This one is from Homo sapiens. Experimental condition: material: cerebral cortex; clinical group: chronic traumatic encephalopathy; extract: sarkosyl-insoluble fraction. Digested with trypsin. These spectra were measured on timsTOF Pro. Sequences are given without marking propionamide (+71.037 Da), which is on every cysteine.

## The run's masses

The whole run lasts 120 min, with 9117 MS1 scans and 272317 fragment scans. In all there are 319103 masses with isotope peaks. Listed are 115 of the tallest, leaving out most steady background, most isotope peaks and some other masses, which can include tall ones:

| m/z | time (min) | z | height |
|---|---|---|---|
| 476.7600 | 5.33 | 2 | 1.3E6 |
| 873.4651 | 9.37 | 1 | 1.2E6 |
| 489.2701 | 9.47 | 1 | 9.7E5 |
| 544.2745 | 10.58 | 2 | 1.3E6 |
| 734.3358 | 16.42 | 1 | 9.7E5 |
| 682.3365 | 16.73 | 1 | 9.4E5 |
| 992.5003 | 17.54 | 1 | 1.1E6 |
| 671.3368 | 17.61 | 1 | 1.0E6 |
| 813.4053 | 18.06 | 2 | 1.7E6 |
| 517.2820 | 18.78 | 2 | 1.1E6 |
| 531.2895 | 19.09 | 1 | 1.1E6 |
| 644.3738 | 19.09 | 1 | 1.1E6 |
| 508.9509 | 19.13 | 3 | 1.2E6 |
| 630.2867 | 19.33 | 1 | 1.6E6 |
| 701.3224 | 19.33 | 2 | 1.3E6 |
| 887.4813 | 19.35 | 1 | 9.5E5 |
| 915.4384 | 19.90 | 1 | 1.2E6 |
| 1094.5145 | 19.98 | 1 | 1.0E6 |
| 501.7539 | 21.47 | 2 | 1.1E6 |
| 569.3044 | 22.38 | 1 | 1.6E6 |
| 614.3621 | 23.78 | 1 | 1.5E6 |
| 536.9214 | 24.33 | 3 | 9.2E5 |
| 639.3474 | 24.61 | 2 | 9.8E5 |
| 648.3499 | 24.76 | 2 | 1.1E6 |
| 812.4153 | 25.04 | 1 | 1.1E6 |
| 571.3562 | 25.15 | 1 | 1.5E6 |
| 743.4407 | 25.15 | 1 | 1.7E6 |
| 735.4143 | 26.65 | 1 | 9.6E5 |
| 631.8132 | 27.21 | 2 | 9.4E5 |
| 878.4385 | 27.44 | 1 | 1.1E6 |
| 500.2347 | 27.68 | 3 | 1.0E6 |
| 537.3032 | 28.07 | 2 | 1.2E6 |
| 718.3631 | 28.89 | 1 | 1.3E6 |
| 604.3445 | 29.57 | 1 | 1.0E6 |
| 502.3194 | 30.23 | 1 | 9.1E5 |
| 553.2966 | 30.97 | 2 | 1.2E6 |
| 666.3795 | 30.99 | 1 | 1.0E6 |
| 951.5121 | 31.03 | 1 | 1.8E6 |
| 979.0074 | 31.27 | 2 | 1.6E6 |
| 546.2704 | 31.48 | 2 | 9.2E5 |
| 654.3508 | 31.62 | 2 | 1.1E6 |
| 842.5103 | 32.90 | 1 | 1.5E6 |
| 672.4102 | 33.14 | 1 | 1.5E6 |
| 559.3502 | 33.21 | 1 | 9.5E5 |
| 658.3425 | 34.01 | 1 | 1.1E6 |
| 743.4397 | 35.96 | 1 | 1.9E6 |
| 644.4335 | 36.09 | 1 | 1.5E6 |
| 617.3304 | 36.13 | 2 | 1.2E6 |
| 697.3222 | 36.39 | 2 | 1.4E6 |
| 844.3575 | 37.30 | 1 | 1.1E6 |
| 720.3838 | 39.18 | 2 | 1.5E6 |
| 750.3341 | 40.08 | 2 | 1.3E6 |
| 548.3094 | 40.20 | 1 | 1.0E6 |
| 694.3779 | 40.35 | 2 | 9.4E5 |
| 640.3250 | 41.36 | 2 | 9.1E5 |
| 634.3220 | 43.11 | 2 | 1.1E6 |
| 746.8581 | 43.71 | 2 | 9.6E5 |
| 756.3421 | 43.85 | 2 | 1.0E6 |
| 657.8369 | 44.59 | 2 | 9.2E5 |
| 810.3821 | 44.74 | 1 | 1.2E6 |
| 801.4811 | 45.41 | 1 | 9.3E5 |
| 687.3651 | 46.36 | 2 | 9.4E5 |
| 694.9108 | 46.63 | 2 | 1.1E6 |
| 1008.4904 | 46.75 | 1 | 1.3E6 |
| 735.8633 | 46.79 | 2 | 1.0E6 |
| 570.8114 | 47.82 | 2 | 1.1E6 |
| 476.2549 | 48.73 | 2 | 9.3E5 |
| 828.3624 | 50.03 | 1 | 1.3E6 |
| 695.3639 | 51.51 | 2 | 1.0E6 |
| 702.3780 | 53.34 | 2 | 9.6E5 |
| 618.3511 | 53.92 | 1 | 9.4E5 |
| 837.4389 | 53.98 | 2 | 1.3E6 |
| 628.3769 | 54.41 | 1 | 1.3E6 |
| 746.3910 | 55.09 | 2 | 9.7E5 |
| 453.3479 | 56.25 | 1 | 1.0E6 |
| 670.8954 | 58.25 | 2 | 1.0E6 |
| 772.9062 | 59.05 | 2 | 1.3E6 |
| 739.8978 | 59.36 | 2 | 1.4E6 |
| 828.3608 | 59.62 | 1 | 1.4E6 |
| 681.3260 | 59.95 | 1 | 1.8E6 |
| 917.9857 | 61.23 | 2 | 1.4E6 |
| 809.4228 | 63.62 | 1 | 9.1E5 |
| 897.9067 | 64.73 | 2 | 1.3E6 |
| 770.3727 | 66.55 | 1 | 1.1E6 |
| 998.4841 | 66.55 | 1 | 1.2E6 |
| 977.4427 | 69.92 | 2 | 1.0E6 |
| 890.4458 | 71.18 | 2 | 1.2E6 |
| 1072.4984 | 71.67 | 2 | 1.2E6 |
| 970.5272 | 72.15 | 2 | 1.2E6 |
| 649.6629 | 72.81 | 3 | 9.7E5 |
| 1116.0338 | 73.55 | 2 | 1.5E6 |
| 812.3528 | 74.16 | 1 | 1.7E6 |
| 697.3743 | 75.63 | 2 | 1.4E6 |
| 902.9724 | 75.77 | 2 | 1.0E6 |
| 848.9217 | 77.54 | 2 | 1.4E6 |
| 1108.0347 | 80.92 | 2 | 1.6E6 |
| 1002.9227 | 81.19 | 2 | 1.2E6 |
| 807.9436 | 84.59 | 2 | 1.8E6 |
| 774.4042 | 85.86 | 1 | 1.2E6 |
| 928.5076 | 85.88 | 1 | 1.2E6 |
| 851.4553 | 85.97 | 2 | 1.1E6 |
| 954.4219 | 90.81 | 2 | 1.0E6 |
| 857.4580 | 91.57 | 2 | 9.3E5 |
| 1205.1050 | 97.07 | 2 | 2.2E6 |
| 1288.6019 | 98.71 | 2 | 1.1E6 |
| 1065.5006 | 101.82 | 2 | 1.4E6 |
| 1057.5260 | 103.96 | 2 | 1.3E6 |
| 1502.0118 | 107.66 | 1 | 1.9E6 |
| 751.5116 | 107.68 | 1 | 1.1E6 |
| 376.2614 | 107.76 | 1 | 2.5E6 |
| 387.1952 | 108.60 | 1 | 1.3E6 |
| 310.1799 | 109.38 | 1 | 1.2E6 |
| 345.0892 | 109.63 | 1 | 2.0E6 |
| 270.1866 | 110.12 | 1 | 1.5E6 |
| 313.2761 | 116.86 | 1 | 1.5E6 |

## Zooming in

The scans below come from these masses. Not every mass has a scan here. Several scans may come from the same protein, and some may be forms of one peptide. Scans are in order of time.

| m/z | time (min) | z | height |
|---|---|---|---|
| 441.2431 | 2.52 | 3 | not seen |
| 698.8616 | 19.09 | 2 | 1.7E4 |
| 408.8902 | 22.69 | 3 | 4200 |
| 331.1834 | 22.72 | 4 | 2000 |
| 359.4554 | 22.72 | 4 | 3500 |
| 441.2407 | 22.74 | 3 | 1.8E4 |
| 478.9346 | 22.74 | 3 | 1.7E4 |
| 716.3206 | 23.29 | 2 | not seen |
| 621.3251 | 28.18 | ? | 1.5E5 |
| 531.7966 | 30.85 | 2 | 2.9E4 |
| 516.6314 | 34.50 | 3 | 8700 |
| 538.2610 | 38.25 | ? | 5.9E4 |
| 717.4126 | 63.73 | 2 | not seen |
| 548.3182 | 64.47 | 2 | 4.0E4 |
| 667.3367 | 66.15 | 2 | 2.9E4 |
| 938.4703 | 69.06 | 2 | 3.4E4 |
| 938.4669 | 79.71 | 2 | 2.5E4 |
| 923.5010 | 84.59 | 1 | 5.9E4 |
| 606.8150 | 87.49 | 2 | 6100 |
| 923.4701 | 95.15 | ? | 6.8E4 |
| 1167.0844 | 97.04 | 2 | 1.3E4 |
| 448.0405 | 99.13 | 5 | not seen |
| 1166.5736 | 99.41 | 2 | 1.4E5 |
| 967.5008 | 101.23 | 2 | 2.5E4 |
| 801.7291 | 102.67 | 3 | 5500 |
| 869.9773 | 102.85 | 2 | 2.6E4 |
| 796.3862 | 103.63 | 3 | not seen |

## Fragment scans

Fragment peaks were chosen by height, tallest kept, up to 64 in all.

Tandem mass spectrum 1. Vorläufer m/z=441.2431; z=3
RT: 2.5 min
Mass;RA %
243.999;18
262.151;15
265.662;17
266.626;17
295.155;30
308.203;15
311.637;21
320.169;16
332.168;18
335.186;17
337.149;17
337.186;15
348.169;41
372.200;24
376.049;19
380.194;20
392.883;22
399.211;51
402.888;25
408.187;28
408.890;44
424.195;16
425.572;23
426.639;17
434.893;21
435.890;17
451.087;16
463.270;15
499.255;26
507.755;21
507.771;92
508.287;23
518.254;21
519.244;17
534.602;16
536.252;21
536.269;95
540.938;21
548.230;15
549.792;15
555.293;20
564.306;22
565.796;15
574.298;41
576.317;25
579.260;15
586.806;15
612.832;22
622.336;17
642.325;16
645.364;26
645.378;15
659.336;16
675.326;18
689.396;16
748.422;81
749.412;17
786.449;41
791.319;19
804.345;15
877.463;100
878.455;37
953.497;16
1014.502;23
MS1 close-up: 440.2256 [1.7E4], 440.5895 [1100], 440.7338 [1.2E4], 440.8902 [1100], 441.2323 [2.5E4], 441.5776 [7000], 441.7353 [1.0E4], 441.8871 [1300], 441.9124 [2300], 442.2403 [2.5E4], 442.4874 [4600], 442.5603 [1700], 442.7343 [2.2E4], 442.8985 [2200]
Candidates:
1) PPIHEVIHSHR, probability 99%
Annotated peaks:
* 295.155 = y2-NH3
* 337.186 = b6^2+
* 380.194 = int. IHE
* 399.211 = y3
* 408.890 = y10^3+
* 499.255 = y8-NH3^2+
* 518.254 = y4-H2O
* 519.244 = y4-NH3
* 536.269 = y4
* 564.306 = y9^2+
* 574.298 = b5
* 576.317 = int. PIHEV
* 612.832 = y10^2+
* 689.396 = int. PIHEVI
* 748.422 = y6
* 786.449 = b7
* 877.463 = y7

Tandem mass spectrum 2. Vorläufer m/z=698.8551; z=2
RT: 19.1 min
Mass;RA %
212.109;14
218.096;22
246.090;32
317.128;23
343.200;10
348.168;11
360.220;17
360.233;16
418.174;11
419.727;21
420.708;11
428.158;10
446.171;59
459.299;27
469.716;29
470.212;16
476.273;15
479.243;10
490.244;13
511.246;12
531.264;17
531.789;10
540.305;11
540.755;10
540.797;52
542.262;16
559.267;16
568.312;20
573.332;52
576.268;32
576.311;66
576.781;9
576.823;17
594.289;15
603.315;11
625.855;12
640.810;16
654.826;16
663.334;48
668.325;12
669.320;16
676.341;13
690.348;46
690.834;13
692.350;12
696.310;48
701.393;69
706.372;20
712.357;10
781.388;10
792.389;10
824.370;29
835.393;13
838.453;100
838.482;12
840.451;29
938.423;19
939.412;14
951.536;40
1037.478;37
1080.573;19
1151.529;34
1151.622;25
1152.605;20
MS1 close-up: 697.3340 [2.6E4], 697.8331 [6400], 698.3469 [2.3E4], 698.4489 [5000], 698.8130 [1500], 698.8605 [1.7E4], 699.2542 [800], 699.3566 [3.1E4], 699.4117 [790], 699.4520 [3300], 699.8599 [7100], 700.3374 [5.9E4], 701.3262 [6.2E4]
Candidates:
1) ACAELHQNVNVK, probability 99%
Annotated peaks:
* 218.096 = a2
* 246.090 = b2
* 317.128 = b3
* 343.200 = y3-NH3
* 360.220 = y3
* 418.174 = a4
* 419.727 = y7^2+
* 428.158 = b4-H2O
* 446.171 = b4
* 459.299 = y4
* 469.716 = b8^2+
* 476.273 = y8^2+
* 531.789 = y9-H2O^2+
* 540.797 = y9^2+
* 573.332 = y5
* 576.268 = b10^2+
* 576.311 = y10^2+
* 654.826 = y11-NH3^2+
* 663.334 = y11^2+
* 690.348 = precursor-NH3^2+
* 696.310 = b6
* 701.393 = y6
* 824.370 = b7
* 838.453 = y7
* 938.423 = b8
* 951.536 = y8
* 1037.478 = b9
* 1080.573 = y9
* 1151.529 = b10
* 1151.622 = y10

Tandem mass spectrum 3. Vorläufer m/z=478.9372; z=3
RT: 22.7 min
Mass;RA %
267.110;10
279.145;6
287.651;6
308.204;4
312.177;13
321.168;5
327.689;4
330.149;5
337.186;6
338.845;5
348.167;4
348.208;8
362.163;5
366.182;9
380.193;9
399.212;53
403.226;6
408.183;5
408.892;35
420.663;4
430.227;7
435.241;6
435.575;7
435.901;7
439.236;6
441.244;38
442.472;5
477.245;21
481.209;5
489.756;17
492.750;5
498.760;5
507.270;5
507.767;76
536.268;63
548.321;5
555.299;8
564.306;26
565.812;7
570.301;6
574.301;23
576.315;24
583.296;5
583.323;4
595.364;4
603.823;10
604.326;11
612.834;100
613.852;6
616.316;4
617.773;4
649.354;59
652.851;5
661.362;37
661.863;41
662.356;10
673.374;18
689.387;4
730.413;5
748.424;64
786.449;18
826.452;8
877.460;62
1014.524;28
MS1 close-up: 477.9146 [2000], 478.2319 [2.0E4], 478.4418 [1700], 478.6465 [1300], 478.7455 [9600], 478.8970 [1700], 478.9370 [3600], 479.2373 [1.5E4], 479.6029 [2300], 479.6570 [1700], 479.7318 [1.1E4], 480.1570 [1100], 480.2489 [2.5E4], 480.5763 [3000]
Against scan 1, the neutral mass is about 113.08 Da heavier. The peaks in common include that scan's y3, y4, y6, y7, y9^2+, y10^2+ and y10^3+.
Candidates:
1) LPPIHEVIHSHR, probability 99%
Annotated peaks:
* 267.110 = int. HE
* 312.177 = y2
* 380.193 = int. IHE
* 399.212 = y3
* 408.892 = y10^3+
* 430.227 = y7-H2O^2+
* 439.236 = y7^2+
* 441.244 = y11^3+
* 477.245 = int. PIHE
* 498.760 = y8-H2O^2+
* 507.767 = y8^2+
* 536.268 = y4
* 555.299 = y9-H2O^2+
* 564.306 = y9^2+
* 574.301 = int. PPIHE
* 576.315 = int. PIHEV
* 603.823 = y10-H2O^2+
* 604.326 = y10-NH3^2+
* 612.834 = y10^2+
* 649.354 = y5
* 652.851 = y11-NH3^2+
* 661.362 = y11^2+
* 661.863 = y11^2+ M+1
* 730.413 = y6-H2O
* 748.424 = y6
* 786.449 = b7
* 877.460 = y7
* 1014.524 = y8

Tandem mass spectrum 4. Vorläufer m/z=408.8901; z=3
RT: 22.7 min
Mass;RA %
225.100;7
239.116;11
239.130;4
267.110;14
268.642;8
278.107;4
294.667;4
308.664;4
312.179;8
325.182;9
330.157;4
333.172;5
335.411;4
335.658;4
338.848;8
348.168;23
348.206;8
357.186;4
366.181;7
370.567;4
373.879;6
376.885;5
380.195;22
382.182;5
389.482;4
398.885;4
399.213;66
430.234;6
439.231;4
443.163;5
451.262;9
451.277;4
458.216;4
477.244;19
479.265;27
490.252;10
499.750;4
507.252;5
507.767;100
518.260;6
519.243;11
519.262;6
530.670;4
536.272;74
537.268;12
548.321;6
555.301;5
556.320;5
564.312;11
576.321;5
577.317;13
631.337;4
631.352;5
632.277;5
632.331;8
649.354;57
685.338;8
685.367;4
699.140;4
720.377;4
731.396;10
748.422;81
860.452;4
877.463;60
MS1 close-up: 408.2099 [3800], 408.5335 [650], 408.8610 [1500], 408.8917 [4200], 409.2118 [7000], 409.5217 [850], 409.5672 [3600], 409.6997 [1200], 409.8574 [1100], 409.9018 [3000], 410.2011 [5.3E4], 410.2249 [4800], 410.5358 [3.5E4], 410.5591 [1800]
Relative to scan 1, the neutral mass is about 97.06 Da lighter. Shared peaks include that scan's y3, y4, y6, y7 and y9^2+. Shifted by that mass: scan 1's b5 to 477.244 (b4 here).
Candidates:
1) PIHEVIHSHR, probability 99%
Annotated peaks:
* 225.100 = int. HS
* 239.116 = int. HE-CO
* 239.130 = b4^2+
* 267.110 = int. HE
* 268.642 = y4^2+
* 312.179 = y2
* 325.182 = y5^2+
* 338.848 = y8^3+
* 348.168 = int. HEV-H2O
* 348.206 = b3
* 366.181 = int. HEV
* 380.195 = int. IHE
* 382.182 = y3-NH3
* 399.213 = y3
* 430.234 = y7-H2O^2+
* 439.231 = y7^2+
* 477.244 = b4
* 479.265 = int. IHEV
* 507.767 = y8^2+
* 518.260 = y4-H2O
* 519.243 = y4-NH3
* 536.272 = y4
* 548.321 = a5
* 555.301 = y9-H2O^2+
* 564.312 = y9^2+
* 576.321 = b5
* 631.337 = y5-H2O
* 632.331 = y5-NH3
* 649.354 = y5
* 731.396 = y6-NH3
* 748.422 = y6
* 860.452 = y7-NH3
* 877.463 = y7

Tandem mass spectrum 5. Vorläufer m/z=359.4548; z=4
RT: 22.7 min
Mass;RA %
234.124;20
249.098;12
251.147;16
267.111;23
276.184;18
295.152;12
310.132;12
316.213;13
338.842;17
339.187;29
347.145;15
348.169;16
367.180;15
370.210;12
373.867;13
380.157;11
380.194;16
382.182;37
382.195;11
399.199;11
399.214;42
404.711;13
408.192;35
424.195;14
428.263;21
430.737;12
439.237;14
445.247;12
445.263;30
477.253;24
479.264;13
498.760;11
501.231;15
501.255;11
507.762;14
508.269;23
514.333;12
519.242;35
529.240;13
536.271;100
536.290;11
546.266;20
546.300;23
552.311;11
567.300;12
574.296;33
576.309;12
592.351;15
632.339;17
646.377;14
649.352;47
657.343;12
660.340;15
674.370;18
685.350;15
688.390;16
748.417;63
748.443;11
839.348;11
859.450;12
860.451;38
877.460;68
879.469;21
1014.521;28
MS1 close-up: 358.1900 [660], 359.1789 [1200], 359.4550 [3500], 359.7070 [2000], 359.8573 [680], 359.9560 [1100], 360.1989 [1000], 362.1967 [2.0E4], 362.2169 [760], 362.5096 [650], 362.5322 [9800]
Same neutral mass as scan 3, at another charge and at about the same time. The peaks in common include that scan's y3, y4, y5, y6, y7, y7^2+, y8 and y8^2+.
Candidates:
1) LPPIHEVIHSHR, probability 99%
Annotated peaks:
* 295.152 = y2-NH3
* 338.842 = y8^3+
* 380.194 = int. IHE
* 382.182 = y3-NH3
* 399.214 = y3
* 439.237 = y7^2+
* 479.264 = int. IHEV
* 498.760 = y8-H2O^2+
* 507.762 = y8^2+
* 519.242 = y4-NH3
* 536.271 = y4
* 574.296 = int. PPIHE
* 576.309 = int. PIHEV
* 632.339 = y5-NH3
* 649.352 = y5
* 748.417 = y6
* 859.450 = y7-H2O
* 860.451 = y7-NH3
* 877.460 = y7
* 1014.521 = y8

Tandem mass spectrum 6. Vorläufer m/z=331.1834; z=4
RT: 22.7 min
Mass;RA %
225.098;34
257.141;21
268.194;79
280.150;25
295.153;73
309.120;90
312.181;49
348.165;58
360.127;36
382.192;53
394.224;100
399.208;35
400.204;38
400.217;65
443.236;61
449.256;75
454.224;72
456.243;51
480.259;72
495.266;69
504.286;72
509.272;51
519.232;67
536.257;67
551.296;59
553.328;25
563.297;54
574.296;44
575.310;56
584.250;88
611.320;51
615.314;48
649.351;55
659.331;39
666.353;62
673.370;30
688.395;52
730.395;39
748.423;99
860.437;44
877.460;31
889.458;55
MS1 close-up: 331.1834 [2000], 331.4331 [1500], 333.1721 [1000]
Same neutral mass as scan 1, at another charge, but 20 min later. Recurring here: scan 1's b5, y3, y6 and y7.
Candidates:
1) PPIHEVIHSHR, probability 99%
Annotated peaks:
* 295.153 = y2-NH3
* 312.181 = y2
* 399.208 = y3
* 574.296 = b5
* 649.351 = y5
* 673.370 = b6
* 748.423 = y6
* 860.437 = y7-NH3
* 877.460 = y7

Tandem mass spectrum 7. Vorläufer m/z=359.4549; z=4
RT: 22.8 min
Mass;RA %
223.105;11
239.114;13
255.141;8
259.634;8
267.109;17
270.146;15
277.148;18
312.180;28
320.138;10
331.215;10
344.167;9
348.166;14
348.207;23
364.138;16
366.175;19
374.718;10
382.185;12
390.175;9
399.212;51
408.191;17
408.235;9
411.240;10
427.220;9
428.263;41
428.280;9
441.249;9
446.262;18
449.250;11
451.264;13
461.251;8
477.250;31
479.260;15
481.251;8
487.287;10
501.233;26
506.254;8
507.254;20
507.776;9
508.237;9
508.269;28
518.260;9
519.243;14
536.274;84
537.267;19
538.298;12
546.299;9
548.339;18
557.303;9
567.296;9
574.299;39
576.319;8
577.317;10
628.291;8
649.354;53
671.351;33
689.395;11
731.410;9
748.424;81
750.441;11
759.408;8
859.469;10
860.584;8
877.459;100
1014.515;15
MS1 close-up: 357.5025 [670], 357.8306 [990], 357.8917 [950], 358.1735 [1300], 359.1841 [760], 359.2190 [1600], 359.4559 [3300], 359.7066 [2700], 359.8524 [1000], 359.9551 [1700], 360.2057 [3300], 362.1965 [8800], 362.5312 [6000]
Same precursor as scan 5 and at about the same time. Shared peaks include scan 5's y3, y4, y5, y6, y7 and y8.
Candidates:
1) LPPIHEVIHSHR, probability 99%
Annotated peaks:
* 239.114 = int. HE-CO
* 259.634 = y4-H2O^2+
* 267.109 = int. HE
* 312.180 = y2
* 348.207 = int. PIH
* 374.718 = y6^2+
* 382.185 = y3-NH3
* 399.212 = y3
* 441.249 = y11^3+
* 477.250 = int. PIHE
* 479.260 = int. IHEV
* 518.260 = y4-H2O
* 519.243 = y4-NH3
* 536.274 = y4
* 574.299 = int. PPIHE
* 576.319 = int. PIHEV
* 649.354 = y5
* 748.424 = y6
* 859.469 = y7-H2O
* 877.459 = y7
* 1014.515 = y8

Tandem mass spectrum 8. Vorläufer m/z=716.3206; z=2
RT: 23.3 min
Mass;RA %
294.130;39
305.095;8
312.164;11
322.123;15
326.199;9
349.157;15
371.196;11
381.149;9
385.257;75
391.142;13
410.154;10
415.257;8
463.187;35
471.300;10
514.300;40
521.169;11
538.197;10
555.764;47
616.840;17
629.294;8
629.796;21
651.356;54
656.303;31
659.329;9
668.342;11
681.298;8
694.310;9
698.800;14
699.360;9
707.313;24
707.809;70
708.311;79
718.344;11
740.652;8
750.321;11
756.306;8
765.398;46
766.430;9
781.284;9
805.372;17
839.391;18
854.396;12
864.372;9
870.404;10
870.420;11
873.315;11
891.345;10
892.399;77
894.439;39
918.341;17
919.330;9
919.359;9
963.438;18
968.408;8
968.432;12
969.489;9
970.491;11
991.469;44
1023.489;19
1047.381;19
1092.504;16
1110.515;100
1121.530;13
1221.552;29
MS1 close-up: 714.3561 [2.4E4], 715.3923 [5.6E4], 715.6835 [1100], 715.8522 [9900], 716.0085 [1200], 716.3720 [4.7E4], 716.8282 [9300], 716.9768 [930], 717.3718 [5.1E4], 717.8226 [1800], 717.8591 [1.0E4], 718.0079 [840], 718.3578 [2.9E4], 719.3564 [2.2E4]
Candidates:
1) CFSEENHEPLR, probability 99%
Annotated peaks:
* 294.130 = a2
* 322.123 = b2
* 381.149 = int. ENH
* 385.257 = y3
* 391.142 = b3-H2O
* 514.300 = y4
* 538.197 = b4
* 555.764 = y9^2+
* 629.294 = y10^2+
* 651.356 = y5
* 707.313 = precursor-H2O^2+
* 707.809 = precursor-NH3^2+
* 708.311 = precursor-NH3^2+ M+1
* 765.398 = y6
* 781.284 = b6
* 894.439 = y7
* 918.341 = b7
* 1023.489 = y8
* 1047.381 = b8
* 1092.504 = y9-H2O
* 1110.515 = y9

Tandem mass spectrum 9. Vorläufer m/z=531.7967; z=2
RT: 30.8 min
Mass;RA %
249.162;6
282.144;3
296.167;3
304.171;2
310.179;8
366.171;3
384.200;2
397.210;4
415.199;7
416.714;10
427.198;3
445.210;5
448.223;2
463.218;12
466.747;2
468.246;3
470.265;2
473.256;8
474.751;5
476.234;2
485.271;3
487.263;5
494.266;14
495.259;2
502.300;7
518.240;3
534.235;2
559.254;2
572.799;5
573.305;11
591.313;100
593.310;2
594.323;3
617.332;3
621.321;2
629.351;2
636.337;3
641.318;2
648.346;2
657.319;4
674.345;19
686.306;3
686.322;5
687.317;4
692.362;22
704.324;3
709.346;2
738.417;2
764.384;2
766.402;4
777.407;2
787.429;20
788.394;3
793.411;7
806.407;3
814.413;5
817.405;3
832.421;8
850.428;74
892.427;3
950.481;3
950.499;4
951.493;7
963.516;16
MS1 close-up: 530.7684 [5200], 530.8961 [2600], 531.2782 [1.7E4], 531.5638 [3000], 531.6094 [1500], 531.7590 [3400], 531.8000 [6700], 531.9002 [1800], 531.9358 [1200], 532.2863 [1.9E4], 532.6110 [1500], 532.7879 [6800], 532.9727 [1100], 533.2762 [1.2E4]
Candidates:
1) VLGTTPPSYK, probability 99%
Annotated peaks:
* 282.144 = int. PPS
* 310.179 = y2
* 397.210 = y3
* 416.714 = y8-H2O^2+
* 445.210 = int. PPSY
* 473.256 = y9-H2O^2+
* 494.266 = y4
* 573.305 = y5-H2O
* 591.313 = y5
* 674.345 = y6-H2O
* 692.362 = y6
* 793.411 = y7
* 832.421 = y8-H2O
* 850.428 = y8
* 963.516 = y9

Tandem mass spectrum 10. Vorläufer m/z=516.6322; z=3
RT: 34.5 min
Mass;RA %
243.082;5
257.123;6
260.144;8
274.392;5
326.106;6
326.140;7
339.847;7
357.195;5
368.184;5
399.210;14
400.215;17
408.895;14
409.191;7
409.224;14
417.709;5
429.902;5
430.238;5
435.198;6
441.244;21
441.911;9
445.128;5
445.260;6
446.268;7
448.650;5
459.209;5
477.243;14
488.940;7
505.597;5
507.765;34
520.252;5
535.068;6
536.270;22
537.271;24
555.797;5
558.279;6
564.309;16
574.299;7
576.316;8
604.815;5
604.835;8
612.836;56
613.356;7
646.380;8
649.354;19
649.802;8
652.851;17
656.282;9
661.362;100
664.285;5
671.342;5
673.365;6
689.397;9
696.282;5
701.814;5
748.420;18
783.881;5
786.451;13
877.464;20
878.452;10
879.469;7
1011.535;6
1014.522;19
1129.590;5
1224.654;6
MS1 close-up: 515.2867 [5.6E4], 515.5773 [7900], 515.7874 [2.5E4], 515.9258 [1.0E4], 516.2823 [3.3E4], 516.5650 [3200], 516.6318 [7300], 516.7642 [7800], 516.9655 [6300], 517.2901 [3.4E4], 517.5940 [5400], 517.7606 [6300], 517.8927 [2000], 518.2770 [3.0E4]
Compared with scan 7, the neutral mass is about 113.08 Da heavier. The peaks in common include scan 7's y3, y4, y5, y6, y7, y8 and y11^3+.
Candidates:
1) LLPPIHEVIHSHR, probability 99%
Annotated peaks:
* 399.210 = y3
* 441.244 = y11^3+
* 477.243 = int. PIHE
* 507.765 = y8^2+
* 536.270 = y4
* 555.797 = y9-NH3^2+
* 564.309 = y9^2+
* 574.299 = int. PPIHE
* 576.316 = int. PIHEV
* 612.836 = y10^2+
* 649.354 = y5
* 652.851 = y11-NH3^2+
* 661.362 = y11^2+
* 673.365 = int. PPIHEV
* 689.397 = int. PIHEVI
* 748.420 = y6
* 877.464 = y7
* 1014.522 = y8
* 1224.654 = y10

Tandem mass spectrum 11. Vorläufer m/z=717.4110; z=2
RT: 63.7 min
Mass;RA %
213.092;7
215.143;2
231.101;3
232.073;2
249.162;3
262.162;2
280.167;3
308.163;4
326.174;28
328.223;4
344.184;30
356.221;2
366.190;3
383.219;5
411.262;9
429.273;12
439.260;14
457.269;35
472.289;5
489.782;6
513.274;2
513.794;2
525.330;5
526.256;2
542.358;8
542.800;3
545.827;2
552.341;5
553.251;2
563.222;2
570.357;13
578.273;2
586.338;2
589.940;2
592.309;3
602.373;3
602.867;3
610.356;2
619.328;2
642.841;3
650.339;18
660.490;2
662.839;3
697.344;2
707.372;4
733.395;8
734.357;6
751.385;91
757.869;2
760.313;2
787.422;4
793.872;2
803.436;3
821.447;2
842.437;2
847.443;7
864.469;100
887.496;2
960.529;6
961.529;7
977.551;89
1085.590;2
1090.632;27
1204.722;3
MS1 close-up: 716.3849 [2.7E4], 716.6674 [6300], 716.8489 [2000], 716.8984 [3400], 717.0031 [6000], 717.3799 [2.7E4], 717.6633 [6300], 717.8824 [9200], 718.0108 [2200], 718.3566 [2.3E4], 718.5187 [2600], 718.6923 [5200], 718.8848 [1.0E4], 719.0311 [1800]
Candidates:
1) ETLILITN[Ammonia-loss]GLHAR, probability 70%
2) something else, probability 30%
Annotated peaks:
* 213.092 = b2-H2O
* 231.101 = b2
* 326.174 = b3-H2O
* 328.223 = int. TLI
* 344.184 = b3
* 366.190 = y3-NH3
* 383.219 = y3
* 429.273 = a4
* 439.260 = b4-H2O
* 457.269 = b4
* 542.358 = a5
* 545.827 = y10^2+
* 552.341 = b5-H2O
* 570.357 = b5
* 602.373 = y11^2+
* 650.339 = y6
* 734.357 = y7-NH3
* 751.385 = y7
* 847.443 = y8-NH3
* 864.469 = y8
* 960.529 = y9-NH3
* 961.529 = y9-NH3 M+1
* 977.551 = y9
* 1090.632 = y10

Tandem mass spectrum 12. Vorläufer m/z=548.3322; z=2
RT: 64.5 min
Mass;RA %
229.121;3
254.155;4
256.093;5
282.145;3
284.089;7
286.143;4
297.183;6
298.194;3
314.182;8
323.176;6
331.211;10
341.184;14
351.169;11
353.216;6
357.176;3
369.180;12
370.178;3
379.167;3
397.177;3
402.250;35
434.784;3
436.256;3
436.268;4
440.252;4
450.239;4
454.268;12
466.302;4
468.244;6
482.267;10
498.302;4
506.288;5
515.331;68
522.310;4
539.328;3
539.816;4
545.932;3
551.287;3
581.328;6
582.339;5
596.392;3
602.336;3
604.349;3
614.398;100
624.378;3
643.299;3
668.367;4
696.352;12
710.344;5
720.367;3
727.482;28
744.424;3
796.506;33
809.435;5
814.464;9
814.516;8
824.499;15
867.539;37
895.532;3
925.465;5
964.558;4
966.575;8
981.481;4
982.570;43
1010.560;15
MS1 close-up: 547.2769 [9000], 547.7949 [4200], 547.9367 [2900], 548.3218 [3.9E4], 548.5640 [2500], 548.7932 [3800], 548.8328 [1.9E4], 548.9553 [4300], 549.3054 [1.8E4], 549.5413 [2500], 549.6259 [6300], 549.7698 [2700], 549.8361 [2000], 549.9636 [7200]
Candidates:
1) LDAS[Dehydrated]LVIAGVR, probability 85%
2) something else, probability 15%
Annotated peaks:
* 229.121 = b2
* 256.093 = int. DAS[Dehydrated]
* 282.145 = b3-H2O
* 314.182 = y3-NH3
* 331.211 = y3
* 341.184 = a4
* 351.169 = b4-H2O
* 353.216 = int. AS[Dehydrated]LV
* 369.180 = b4
* 402.250 = y4
* 454.268 = a5
* 482.267 = b5
* 498.302 = y5-NH3
* 515.331 = y5
* 539.328 = precursor-H2O^2+
* 539.816 = precursor-NH3^2+
* 581.328 = b6
* 614.398 = y6
* 727.482 = y7
* 796.506 = y8
* 867.539 = y9
* 964.558 = y10-H2O
* 982.570 = y10

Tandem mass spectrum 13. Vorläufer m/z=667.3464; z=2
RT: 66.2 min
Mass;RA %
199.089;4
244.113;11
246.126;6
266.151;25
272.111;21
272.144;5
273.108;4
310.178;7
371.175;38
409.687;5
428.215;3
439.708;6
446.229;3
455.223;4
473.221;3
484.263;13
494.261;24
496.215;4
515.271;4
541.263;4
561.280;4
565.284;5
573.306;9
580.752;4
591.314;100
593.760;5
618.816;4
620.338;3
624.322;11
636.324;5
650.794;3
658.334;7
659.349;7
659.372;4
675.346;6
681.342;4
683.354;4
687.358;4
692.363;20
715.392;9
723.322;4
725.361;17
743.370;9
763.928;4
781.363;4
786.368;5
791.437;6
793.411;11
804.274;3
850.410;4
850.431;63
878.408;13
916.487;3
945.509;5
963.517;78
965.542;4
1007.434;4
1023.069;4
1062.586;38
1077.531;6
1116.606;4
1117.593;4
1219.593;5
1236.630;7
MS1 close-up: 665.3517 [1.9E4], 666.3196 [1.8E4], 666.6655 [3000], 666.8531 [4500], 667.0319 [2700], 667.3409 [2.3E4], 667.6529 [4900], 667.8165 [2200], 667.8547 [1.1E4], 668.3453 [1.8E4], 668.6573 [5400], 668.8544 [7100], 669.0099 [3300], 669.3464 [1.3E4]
Compared with scan 9, the neutral mass is about 271.10 Da heavier. The peaks in common include that scan's y2, y4, y5, y6, y7, y8 and y9.
Candidates:
1) PCVLGTTPPSYK, probability 99%
Annotated peaks:
* 244.113 = a2
* 272.111 = b2
* 310.178 = y2
* 371.175 = b3
* 484.263 = b4
* 494.261 = y4
* 573.306 = y5-H2O
* 591.314 = y5
* 618.816 = y11^2+
* 624.322 = b6-H2O
* 658.334 = precursor-H2O^2+
* 692.363 = y6
* 725.361 = b7-H2O
* 743.370 = b7
* 793.411 = y7
* 850.431 = y8
* 945.509 = y9-H2O
* 963.517 = y9
* 1062.586 = y10
* 1219.593 = y11-NH3
* 1236.630 = y11

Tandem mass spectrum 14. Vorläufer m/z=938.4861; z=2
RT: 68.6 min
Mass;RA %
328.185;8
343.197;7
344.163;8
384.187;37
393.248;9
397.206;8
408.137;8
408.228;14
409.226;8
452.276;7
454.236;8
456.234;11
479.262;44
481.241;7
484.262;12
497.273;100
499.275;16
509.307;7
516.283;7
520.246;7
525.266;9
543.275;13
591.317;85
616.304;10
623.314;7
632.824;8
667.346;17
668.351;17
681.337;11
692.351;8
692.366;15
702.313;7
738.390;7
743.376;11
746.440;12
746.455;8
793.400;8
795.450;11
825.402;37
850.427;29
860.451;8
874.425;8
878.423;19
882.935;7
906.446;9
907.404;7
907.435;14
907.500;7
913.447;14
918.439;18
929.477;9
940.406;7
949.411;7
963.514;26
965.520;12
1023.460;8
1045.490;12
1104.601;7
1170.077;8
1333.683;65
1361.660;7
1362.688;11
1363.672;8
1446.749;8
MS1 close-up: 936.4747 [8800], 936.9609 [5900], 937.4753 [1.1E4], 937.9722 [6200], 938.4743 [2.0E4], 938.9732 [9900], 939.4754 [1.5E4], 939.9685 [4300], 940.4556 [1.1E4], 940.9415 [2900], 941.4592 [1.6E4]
Relative to scan 13, this peptide measures about 542.28 Da heavier. Shared peaks include that scan's y5, y6, y7, y8 and y9. Shifted by that mass: scan 13's b3 to 913.447 (b9 here).
Candidates:
1) [Formyl]-GATATLPCVLGTTPPSYK, probability 60%
2) something else, probability 40%
Annotated peaks:
* 397.206 = y3
* 484.262 = int. LPCV
* 525.266 = b6-H2O
* 543.275 = b6
* 591.317 = y5
* 667.346 = y12^2+
* 692.366 = y6
* 793.400 = y7
* 850.427 = y8
* 860.451 = y16^2+
* 913.447 = b9
* 929.477 = precursor-H2O^2+
* 963.514 = y9
* 1333.683 = y12
* 1446.749 = y13

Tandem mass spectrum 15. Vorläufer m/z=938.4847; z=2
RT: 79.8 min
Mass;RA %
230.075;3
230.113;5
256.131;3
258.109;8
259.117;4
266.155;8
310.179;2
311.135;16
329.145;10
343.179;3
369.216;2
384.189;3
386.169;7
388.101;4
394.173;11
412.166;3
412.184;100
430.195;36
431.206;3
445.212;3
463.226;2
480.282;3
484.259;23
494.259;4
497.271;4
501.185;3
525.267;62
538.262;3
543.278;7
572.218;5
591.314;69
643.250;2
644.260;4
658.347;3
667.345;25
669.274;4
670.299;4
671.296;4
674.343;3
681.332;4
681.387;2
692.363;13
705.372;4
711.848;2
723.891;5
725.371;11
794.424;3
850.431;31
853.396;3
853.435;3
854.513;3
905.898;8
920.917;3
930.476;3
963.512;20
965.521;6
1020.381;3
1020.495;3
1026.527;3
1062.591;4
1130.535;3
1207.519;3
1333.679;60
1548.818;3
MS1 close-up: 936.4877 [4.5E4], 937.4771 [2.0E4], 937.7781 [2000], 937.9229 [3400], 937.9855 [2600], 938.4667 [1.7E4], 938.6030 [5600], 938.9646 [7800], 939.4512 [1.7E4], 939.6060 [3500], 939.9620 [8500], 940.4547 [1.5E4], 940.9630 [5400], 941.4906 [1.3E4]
Compared with scan 13, this peptide measures about 542.28 Da heavier. Recurring here: that scan's y2, y4, y5, y6, y8, y9 and y10. Moved by the same mass: that scan's b4 to 1026.527 (b10 here).
Candidates:
1) [Formyl]-GATATLPCVLGTTPPSYK, probability 85%
2) something else, probability 15%
Annotated peaks:
* 230.113 = a3
* 258.109 = b3
* 310.179 = y2
* 311.135 = b4-H2O
* 329.145 = b4
* 412.184 = b5-H2O
* 430.195 = b5
* 445.212 = int. PPSY
* 484.259 = int. LPCV
* 494.259 = y4
* 525.267 = b6-H2O
* 543.278 = b6
* 591.314 = y5
* 658.347 = y12-H2O^2+
* 667.345 = y12^2+
* 674.343 = y6-H2O
* 692.363 = y6
* 723.891 = y13^2+
* 850.431 = y8
* 963.512 = y9
* 1026.527 = b10
* 1062.591 = y10
* 1333.679 = y12

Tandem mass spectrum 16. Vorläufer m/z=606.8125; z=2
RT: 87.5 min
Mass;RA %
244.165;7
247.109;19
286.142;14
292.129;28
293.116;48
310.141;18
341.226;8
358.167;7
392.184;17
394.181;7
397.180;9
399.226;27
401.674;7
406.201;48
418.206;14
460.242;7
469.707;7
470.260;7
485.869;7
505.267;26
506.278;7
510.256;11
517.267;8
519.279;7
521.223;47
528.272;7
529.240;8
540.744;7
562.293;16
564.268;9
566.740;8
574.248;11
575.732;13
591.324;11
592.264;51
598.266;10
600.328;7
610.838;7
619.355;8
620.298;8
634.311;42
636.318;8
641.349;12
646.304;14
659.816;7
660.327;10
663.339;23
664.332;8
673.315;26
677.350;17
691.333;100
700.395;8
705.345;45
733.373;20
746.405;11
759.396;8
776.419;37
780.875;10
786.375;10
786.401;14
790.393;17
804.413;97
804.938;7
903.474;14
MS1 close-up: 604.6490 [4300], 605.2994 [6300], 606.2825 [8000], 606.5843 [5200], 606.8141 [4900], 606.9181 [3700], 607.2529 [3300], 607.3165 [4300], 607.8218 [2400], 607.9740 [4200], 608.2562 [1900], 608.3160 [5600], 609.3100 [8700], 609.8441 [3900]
Candidates:
1) VADLYELVQY, probability 99%
Annotated peaks:
* 286.142 = b3
* 292.129 = y2-H2O
* 293.116 = y2-NH3
* 310.141 = y2
* 392.184 = y3-NH3
* 399.226 = b4
* 406.201 = int. LYE
* 470.260 = int. ELVQ
* 505.267 = y4-NH3
* 521.223 = int. DLYE
* 562.293 = b5
* 634.311 = y5-NH3
* 663.339 = a6
* 673.315 = b6-H2O
* 691.333 = b6
* 776.419 = a7
* 786.401 = b7-H2O
* 804.413 = b7
* 903.474 = b8

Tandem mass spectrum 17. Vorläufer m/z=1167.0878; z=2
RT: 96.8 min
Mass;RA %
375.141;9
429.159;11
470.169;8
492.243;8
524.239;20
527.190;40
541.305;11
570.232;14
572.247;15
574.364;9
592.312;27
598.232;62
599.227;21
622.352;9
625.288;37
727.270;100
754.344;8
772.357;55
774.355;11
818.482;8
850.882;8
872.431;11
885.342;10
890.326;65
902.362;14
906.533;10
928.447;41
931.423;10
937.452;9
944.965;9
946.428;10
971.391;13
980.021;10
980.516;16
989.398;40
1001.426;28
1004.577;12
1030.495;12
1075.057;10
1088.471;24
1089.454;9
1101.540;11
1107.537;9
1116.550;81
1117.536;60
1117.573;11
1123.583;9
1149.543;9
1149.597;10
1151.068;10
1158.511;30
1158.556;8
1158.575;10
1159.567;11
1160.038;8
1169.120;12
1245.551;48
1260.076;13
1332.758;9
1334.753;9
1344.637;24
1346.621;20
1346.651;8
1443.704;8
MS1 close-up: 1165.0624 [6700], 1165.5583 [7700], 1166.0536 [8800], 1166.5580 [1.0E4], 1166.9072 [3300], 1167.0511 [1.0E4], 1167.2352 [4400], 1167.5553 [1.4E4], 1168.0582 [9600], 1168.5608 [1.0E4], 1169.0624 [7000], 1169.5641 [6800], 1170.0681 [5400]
Candidates:
1) QDMPSEDVVSLQVSLINLAM[Oxidation]K, probability 90%
Annotated peaks:
* 592.312 = y5
* 818.482 = y7
* 885.342 = b8-NH3
* 902.362 = b8
* 980.021 = y18^2+
* 980.516 = y18^2+ M+1
* 1001.426 = b9
* 1004.577 = y9
* 1088.471 = b10
* 1158.575 = precursor-NH3^2+
* 1332.758 = y12

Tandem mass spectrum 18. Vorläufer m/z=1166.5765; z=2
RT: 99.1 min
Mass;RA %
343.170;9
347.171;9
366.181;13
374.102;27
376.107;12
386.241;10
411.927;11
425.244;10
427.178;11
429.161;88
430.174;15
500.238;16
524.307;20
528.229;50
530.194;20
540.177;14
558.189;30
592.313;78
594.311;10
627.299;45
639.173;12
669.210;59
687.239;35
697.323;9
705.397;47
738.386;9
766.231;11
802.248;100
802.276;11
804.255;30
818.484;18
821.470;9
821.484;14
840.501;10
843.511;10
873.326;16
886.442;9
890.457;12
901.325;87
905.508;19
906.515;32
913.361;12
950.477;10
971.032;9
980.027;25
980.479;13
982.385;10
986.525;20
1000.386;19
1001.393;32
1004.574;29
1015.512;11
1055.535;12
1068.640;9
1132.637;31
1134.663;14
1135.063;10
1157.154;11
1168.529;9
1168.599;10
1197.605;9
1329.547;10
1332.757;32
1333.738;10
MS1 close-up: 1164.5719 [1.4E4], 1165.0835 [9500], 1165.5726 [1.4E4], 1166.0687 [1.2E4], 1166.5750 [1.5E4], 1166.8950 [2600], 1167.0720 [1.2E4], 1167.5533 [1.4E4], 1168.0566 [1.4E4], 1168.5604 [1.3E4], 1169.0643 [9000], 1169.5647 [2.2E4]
Compared with scan 17, this peptide measures about 1.02 Da lighter. Recurring here: that scan's y5, y7, y9, y12 and y18^2+. Shifted by that mass: that scan's b8 to 901.325, b9 to 1000.386.
Candidates:
1) [Gln->pyro-Glu]-QDM[Oxidation]PSEDVVSLQVSLINLAM[Oxidation]K, probability 99%
Annotated peaks:
* 374.102 = b3
* 429.161 = int. PSED
* 528.229 = int. PSEDV
* 530.194 = a5
* 540.177 = b5-H2O
* 558.189 = b5
* 592.313 = y5
* 627.299 = int. PSEDVV
* 669.210 = b6-H2O
* 687.239 = b6
* 705.397 = y6
* 802.248 = b7
* 818.484 = y7
* 873.326 = a8
* 901.325 = b8
* 905.508 = y8
* 971.032 = y18-H2O^2+
* 980.027 = y18^2+
* 982.385 = b9-H2O
* 1000.386 = b9
* 1004.574 = y9
* 1068.640 = y10-CH4SO
* 1132.637 = y10
* 1332.757 = y12

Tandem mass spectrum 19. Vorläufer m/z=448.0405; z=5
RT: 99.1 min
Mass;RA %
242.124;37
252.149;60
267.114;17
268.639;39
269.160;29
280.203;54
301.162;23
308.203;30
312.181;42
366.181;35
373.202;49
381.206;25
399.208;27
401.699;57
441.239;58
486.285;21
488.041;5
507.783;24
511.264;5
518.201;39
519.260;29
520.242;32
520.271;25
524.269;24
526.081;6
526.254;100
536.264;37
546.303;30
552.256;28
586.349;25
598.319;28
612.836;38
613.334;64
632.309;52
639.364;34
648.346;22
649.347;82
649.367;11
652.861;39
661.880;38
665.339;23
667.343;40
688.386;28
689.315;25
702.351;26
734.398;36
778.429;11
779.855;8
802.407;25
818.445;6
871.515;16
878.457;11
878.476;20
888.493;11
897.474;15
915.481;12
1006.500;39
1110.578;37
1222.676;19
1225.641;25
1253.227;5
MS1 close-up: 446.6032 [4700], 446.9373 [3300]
Relative to scan 10, the neutral mass is about 688.29 Da heavier. The peaks in common include that scan's y3, y4, y5, y10^2+ and y11^3+.
Candidates:
1) HPGPHYLLPPIHEVIHSHR, probability 90%
Annotated peaks:
* 268.639 = y4^2+
* 312.181 = y2
* 381.206 = y3-H2O
* 399.208 = y3
* 401.699 = b7^2+
* 441.239 = y11^3+
* 511.264 = int. PHYL
* 526.254 = b5
* 536.264 = y4
* 546.303 = b10-H2O^2+
* 552.256 = int. PGPHY
* 612.836 = y10^2+
* 613.334 = b16^3+
* 649.347 = y5
* 665.339 = int. PGPHYL
* 689.315 = b6
* 802.407 = b7
* 897.474 = b8-H2O
* 915.481 = b8
* 1110.578 = y9-NH3
* 1222.676 = b11

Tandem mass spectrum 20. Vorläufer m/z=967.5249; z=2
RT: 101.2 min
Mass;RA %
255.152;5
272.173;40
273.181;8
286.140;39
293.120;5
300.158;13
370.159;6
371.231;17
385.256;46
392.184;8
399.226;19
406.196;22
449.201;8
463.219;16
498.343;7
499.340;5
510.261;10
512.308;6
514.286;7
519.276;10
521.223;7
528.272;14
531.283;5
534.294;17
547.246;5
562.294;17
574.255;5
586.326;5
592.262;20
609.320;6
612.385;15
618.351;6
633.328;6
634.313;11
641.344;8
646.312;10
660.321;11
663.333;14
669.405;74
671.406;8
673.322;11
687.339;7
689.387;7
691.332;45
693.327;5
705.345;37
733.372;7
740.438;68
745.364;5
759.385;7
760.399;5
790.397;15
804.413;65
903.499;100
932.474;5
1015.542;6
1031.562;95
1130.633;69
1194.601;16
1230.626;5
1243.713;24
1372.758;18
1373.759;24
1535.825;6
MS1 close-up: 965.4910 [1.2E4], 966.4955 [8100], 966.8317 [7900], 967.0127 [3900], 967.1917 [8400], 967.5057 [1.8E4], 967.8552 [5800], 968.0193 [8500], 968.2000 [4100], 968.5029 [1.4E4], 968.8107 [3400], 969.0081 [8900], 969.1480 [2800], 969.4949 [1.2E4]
Relative to scan 16, the neutral mass is about 721.42 Da heavier. Shared peaks include scan 16's b3, b4, b5, b6 and b7. Moved by the same mass: scan 16's y2 to 1031.562 (y9 here).
Candidates:
1) VADLYELVQYAGNIIPR, probability 99%
Annotated peaks:
* 272.173 = y2
* 286.140 = b3
* 300.158 = int. ADL
* 371.231 = a4
* 385.256 = y3
* 392.184 = int. DLY
* 399.226 = b4
* 406.196 = int. LYE
* 463.219 = int. ADLY
* 498.343 = y4
* 521.223 = int. DLYE
* 534.294 = a5
* 562.294 = b5
* 612.385 = y5
* 663.333 = a6
* 669.405 = y6
* 673.322 = b6-H2O
* 691.332 = b6
* 740.438 = y7
* 804.413 = b7
* 903.499 = b8
* 1031.562 = y9
* 1130.633 = y10
* 1194.601 = b10
* 1243.713 = y11
* 1372.758 = y12
* 1373.759 = y12 M+1
* 1535.825 = y13

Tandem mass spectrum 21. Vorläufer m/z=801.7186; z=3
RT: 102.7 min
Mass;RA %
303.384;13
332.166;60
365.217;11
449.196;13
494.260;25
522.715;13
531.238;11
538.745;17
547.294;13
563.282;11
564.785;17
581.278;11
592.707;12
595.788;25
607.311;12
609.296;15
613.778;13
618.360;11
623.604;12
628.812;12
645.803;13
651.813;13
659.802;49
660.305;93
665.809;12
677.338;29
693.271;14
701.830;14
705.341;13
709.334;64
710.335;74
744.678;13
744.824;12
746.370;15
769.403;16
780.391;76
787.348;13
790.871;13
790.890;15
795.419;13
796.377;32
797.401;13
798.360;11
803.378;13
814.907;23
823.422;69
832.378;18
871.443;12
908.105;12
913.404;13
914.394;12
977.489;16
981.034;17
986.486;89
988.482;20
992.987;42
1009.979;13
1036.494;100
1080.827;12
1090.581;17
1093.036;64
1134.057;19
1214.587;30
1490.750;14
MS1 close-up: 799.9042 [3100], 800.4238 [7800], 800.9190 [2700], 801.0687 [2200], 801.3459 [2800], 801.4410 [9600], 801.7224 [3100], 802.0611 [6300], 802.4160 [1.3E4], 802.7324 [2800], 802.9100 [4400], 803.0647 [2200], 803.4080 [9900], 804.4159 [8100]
Candidates:
1) M[Oxidation]AISDELHYLEVYLTDEFAK, probability 99%
Annotated peaks:
* 332.166 = b3
* 365.217 = y3
* 494.260 = y4
* 538.745 = b9^2+
* 609.296 = y5
* 659.802 = b11^2+
* 709.334 = b12^2+
* 710.335 = y6
* 780.391 = precursor-CH4SO^3+
* 790.871 = b13^2+
* 823.422 = y7
* 913.404 = b8
* 986.486 = y8
* 992.987 = y16^2+
* 1036.494 = y17^2+
* 1093.036 = y18^2+
* 1214.587 = y10
* 1490.750 = y12

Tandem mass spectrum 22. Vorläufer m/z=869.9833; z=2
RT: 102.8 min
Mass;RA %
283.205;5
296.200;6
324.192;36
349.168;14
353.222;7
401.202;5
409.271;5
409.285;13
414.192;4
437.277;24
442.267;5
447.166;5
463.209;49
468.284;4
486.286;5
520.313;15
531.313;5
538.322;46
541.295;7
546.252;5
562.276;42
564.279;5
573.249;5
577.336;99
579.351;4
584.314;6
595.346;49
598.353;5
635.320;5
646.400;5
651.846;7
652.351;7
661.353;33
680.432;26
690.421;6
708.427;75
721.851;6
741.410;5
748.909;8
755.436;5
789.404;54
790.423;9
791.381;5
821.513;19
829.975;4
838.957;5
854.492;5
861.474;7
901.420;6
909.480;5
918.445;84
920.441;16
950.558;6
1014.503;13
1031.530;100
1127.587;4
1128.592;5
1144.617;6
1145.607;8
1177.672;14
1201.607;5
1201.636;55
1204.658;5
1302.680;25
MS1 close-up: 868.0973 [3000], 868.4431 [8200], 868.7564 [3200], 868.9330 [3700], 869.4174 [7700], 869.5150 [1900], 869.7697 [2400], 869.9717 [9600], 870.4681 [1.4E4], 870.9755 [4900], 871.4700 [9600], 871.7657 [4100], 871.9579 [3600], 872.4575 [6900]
Candidates:
1) [Gln->pyro-Glu]-QIVLTGILEQVVNCR, probability 99%
Annotated peaks:
* 296.200 = a3
* 324.192 = b3
* 349.168 = y2
* 437.277 = b4
* 463.209 = y3
* 520.313 = b5-H2O
* 538.322 = b5
* 562.276 = y4
* 577.336 = b6-H2O
* 595.346 = b6
* 651.846 = y11^2+
* 652.351 = y11^2+ M+1
* 661.353 = y5
* 680.432 = a7
* 690.421 = b7-H2O
* 708.427 = b7
* 748.909 = y13-H2O^2+
* 789.404 = y6
* 821.513 = b8
* 861.474 = precursor-NH3^2+
* 901.420 = y7-NH3
* 918.445 = y7
* 950.558 = b9
* 1014.503 = y8-NH3
* 1031.530 = y8
* 1127.587 = y9-NH3
* 1128.592 = y9-NH3 M+1
* 1144.617 = y9
* 1177.672 = b11
* 1201.636 = y10
* 1302.680 = y11

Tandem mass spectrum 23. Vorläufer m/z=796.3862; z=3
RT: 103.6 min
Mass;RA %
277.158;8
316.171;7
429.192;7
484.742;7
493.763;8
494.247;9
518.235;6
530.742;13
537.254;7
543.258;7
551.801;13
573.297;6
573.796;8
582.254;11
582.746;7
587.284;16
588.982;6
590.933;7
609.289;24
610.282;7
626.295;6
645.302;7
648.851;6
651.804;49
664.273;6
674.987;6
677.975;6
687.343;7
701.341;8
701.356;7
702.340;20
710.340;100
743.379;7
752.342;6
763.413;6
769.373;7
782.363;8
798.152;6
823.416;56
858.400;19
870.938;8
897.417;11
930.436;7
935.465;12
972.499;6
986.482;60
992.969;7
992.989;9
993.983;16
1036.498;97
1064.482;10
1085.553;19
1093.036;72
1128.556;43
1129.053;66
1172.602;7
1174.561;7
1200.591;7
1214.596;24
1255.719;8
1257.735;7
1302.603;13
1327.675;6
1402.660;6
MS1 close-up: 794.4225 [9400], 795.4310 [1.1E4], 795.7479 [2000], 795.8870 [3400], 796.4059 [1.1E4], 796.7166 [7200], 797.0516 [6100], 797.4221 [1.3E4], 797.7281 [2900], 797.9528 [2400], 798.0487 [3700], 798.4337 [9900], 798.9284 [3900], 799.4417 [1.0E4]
Against scan 21, the neutral mass is about 16.00 Da lighter. Shared peaks include scan 21's y5, y6, y7, y8, y10, y16^2+, y17^2+ and y18^2+. Shifted by that mass, divided by the ion's charge: that scan's b3 to 316.171, b8 to 897.417, b9^2+ to 530.742, b11^2+ to 651.804, b12^2+ to 701.341.
Candidates:
1) MAISDELHYLEVYLTDEFAK, probability 99%
Annotated peaks:
* 316.171 = b3
* 484.742 = y8-H2O^2+
* 518.235 = b5
* 530.742 = b9^2+
* 543.258 = int. ELHY
* 587.284 = b10^2+
* 609.289 = y5
* 651.804 = b11^2+
* 701.341 = b12^2+
* 710.340 = y6
* 823.416 = y7
* 870.938 = y14^2+
* 897.417 = b8
* 935.465 = y15^2+
* 986.482 = y8
* 992.989 = y16^2+
* 1036.498 = y17^2+
* 1085.553 = y9
* 1093.036 = y18^2+
* 1128.556 = y19^2+
* 1129.053 = y19^2+ M+1
* 1214.596 = y10
* 1302.603 = b11
* 1327.675 = y11

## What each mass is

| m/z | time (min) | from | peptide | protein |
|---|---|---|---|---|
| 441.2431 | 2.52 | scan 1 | PPIHEVIHSHR | HAPLN2 |
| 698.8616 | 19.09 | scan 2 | ACAELHQNVNVK | VPS35 |
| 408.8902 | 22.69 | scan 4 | PIHEVIHSHR | HAPLN2 |
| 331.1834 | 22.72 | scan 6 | PPIHEVIHSHR | HAPLN2 |
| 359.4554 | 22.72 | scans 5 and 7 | LPPIHEVIHSHR | HAPLN2 |
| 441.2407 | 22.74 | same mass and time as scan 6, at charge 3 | PPIHEVIHSHR | HAPLN2 |
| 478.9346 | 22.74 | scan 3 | LPPIHEVIHSHR | HAPLN2 |
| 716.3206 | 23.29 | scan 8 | CFSEENHEPLR | VPS35 |
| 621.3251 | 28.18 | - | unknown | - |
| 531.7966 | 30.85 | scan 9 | VLGTTPPSYK | HAPLN2 |
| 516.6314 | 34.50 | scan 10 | LLPPIHEVIHSHR | HAPLN2 |
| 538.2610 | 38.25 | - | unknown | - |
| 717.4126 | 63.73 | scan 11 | ETLILITN[Ammonia-loss]GLHAR (uncertain) | HAPLN2, if the peptide is right |
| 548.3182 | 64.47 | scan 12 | LDAS[Dehydrated]LVIAGVR | HAPLN2 |
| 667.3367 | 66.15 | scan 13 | PCVLGTTPPSYK | HAPLN2 |
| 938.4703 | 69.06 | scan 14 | [Formyl]-GATATLPCVLGTTPPSYK (uncertain) | HAPLN2, if the peptide is right |
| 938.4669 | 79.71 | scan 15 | [Formyl]-GATATLPCVLGTTPPSYK | HAPLN2 |
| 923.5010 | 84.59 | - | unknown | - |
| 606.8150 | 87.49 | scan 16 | VADLYELVQY | VPS35 |
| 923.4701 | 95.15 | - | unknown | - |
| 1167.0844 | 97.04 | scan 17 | QDMPSEDVVSLQVSLINLAM[Oxidation]K | VPS35 |
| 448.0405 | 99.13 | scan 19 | HPGPHYLLPPIHEVIHSHR | HAPLN2 |
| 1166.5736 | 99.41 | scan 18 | [Gln->pyro-Glu]-QDM[Oxidation]PSEDVVSLQVSLINLAM[Oxidation]K | VPS35 |
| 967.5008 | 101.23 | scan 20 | VADLYELVQYAGNIIPR | VPS35 |
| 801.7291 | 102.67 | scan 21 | M[Oxidation]AISDELHYLEVYLTDEFAK | VPS35 |
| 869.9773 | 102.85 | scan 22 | [Gln->pyro-Glu]-QIVLTGILEQVVNCR | VPS35 |
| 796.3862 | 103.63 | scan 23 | MAISDELHYLEVYLTDEFAK | VPS35 |

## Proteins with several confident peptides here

- Scans 1, 3, 4, 5, 6, 7, 9, 10, 12, 13, 15 and 19: 9 peptides of Hyaluronan and proteoglycan link protein 2 (HAPLN2, Q9GZV7). These scans cover residues 31-67 and 109-119 of its 340 residues. Scans 11 and 14 may belong here too.
- Scans 2, 8, 16, 17, 18, 20, 21, 22 and 23: 7 peptides of Vacuolar protein sorting-associated protein 35 (VPS35, Q96QK1). These scans cover residues 68-87, 91-107, 240-254, 285-296, 340-360 and 640-650 of its 796 residues.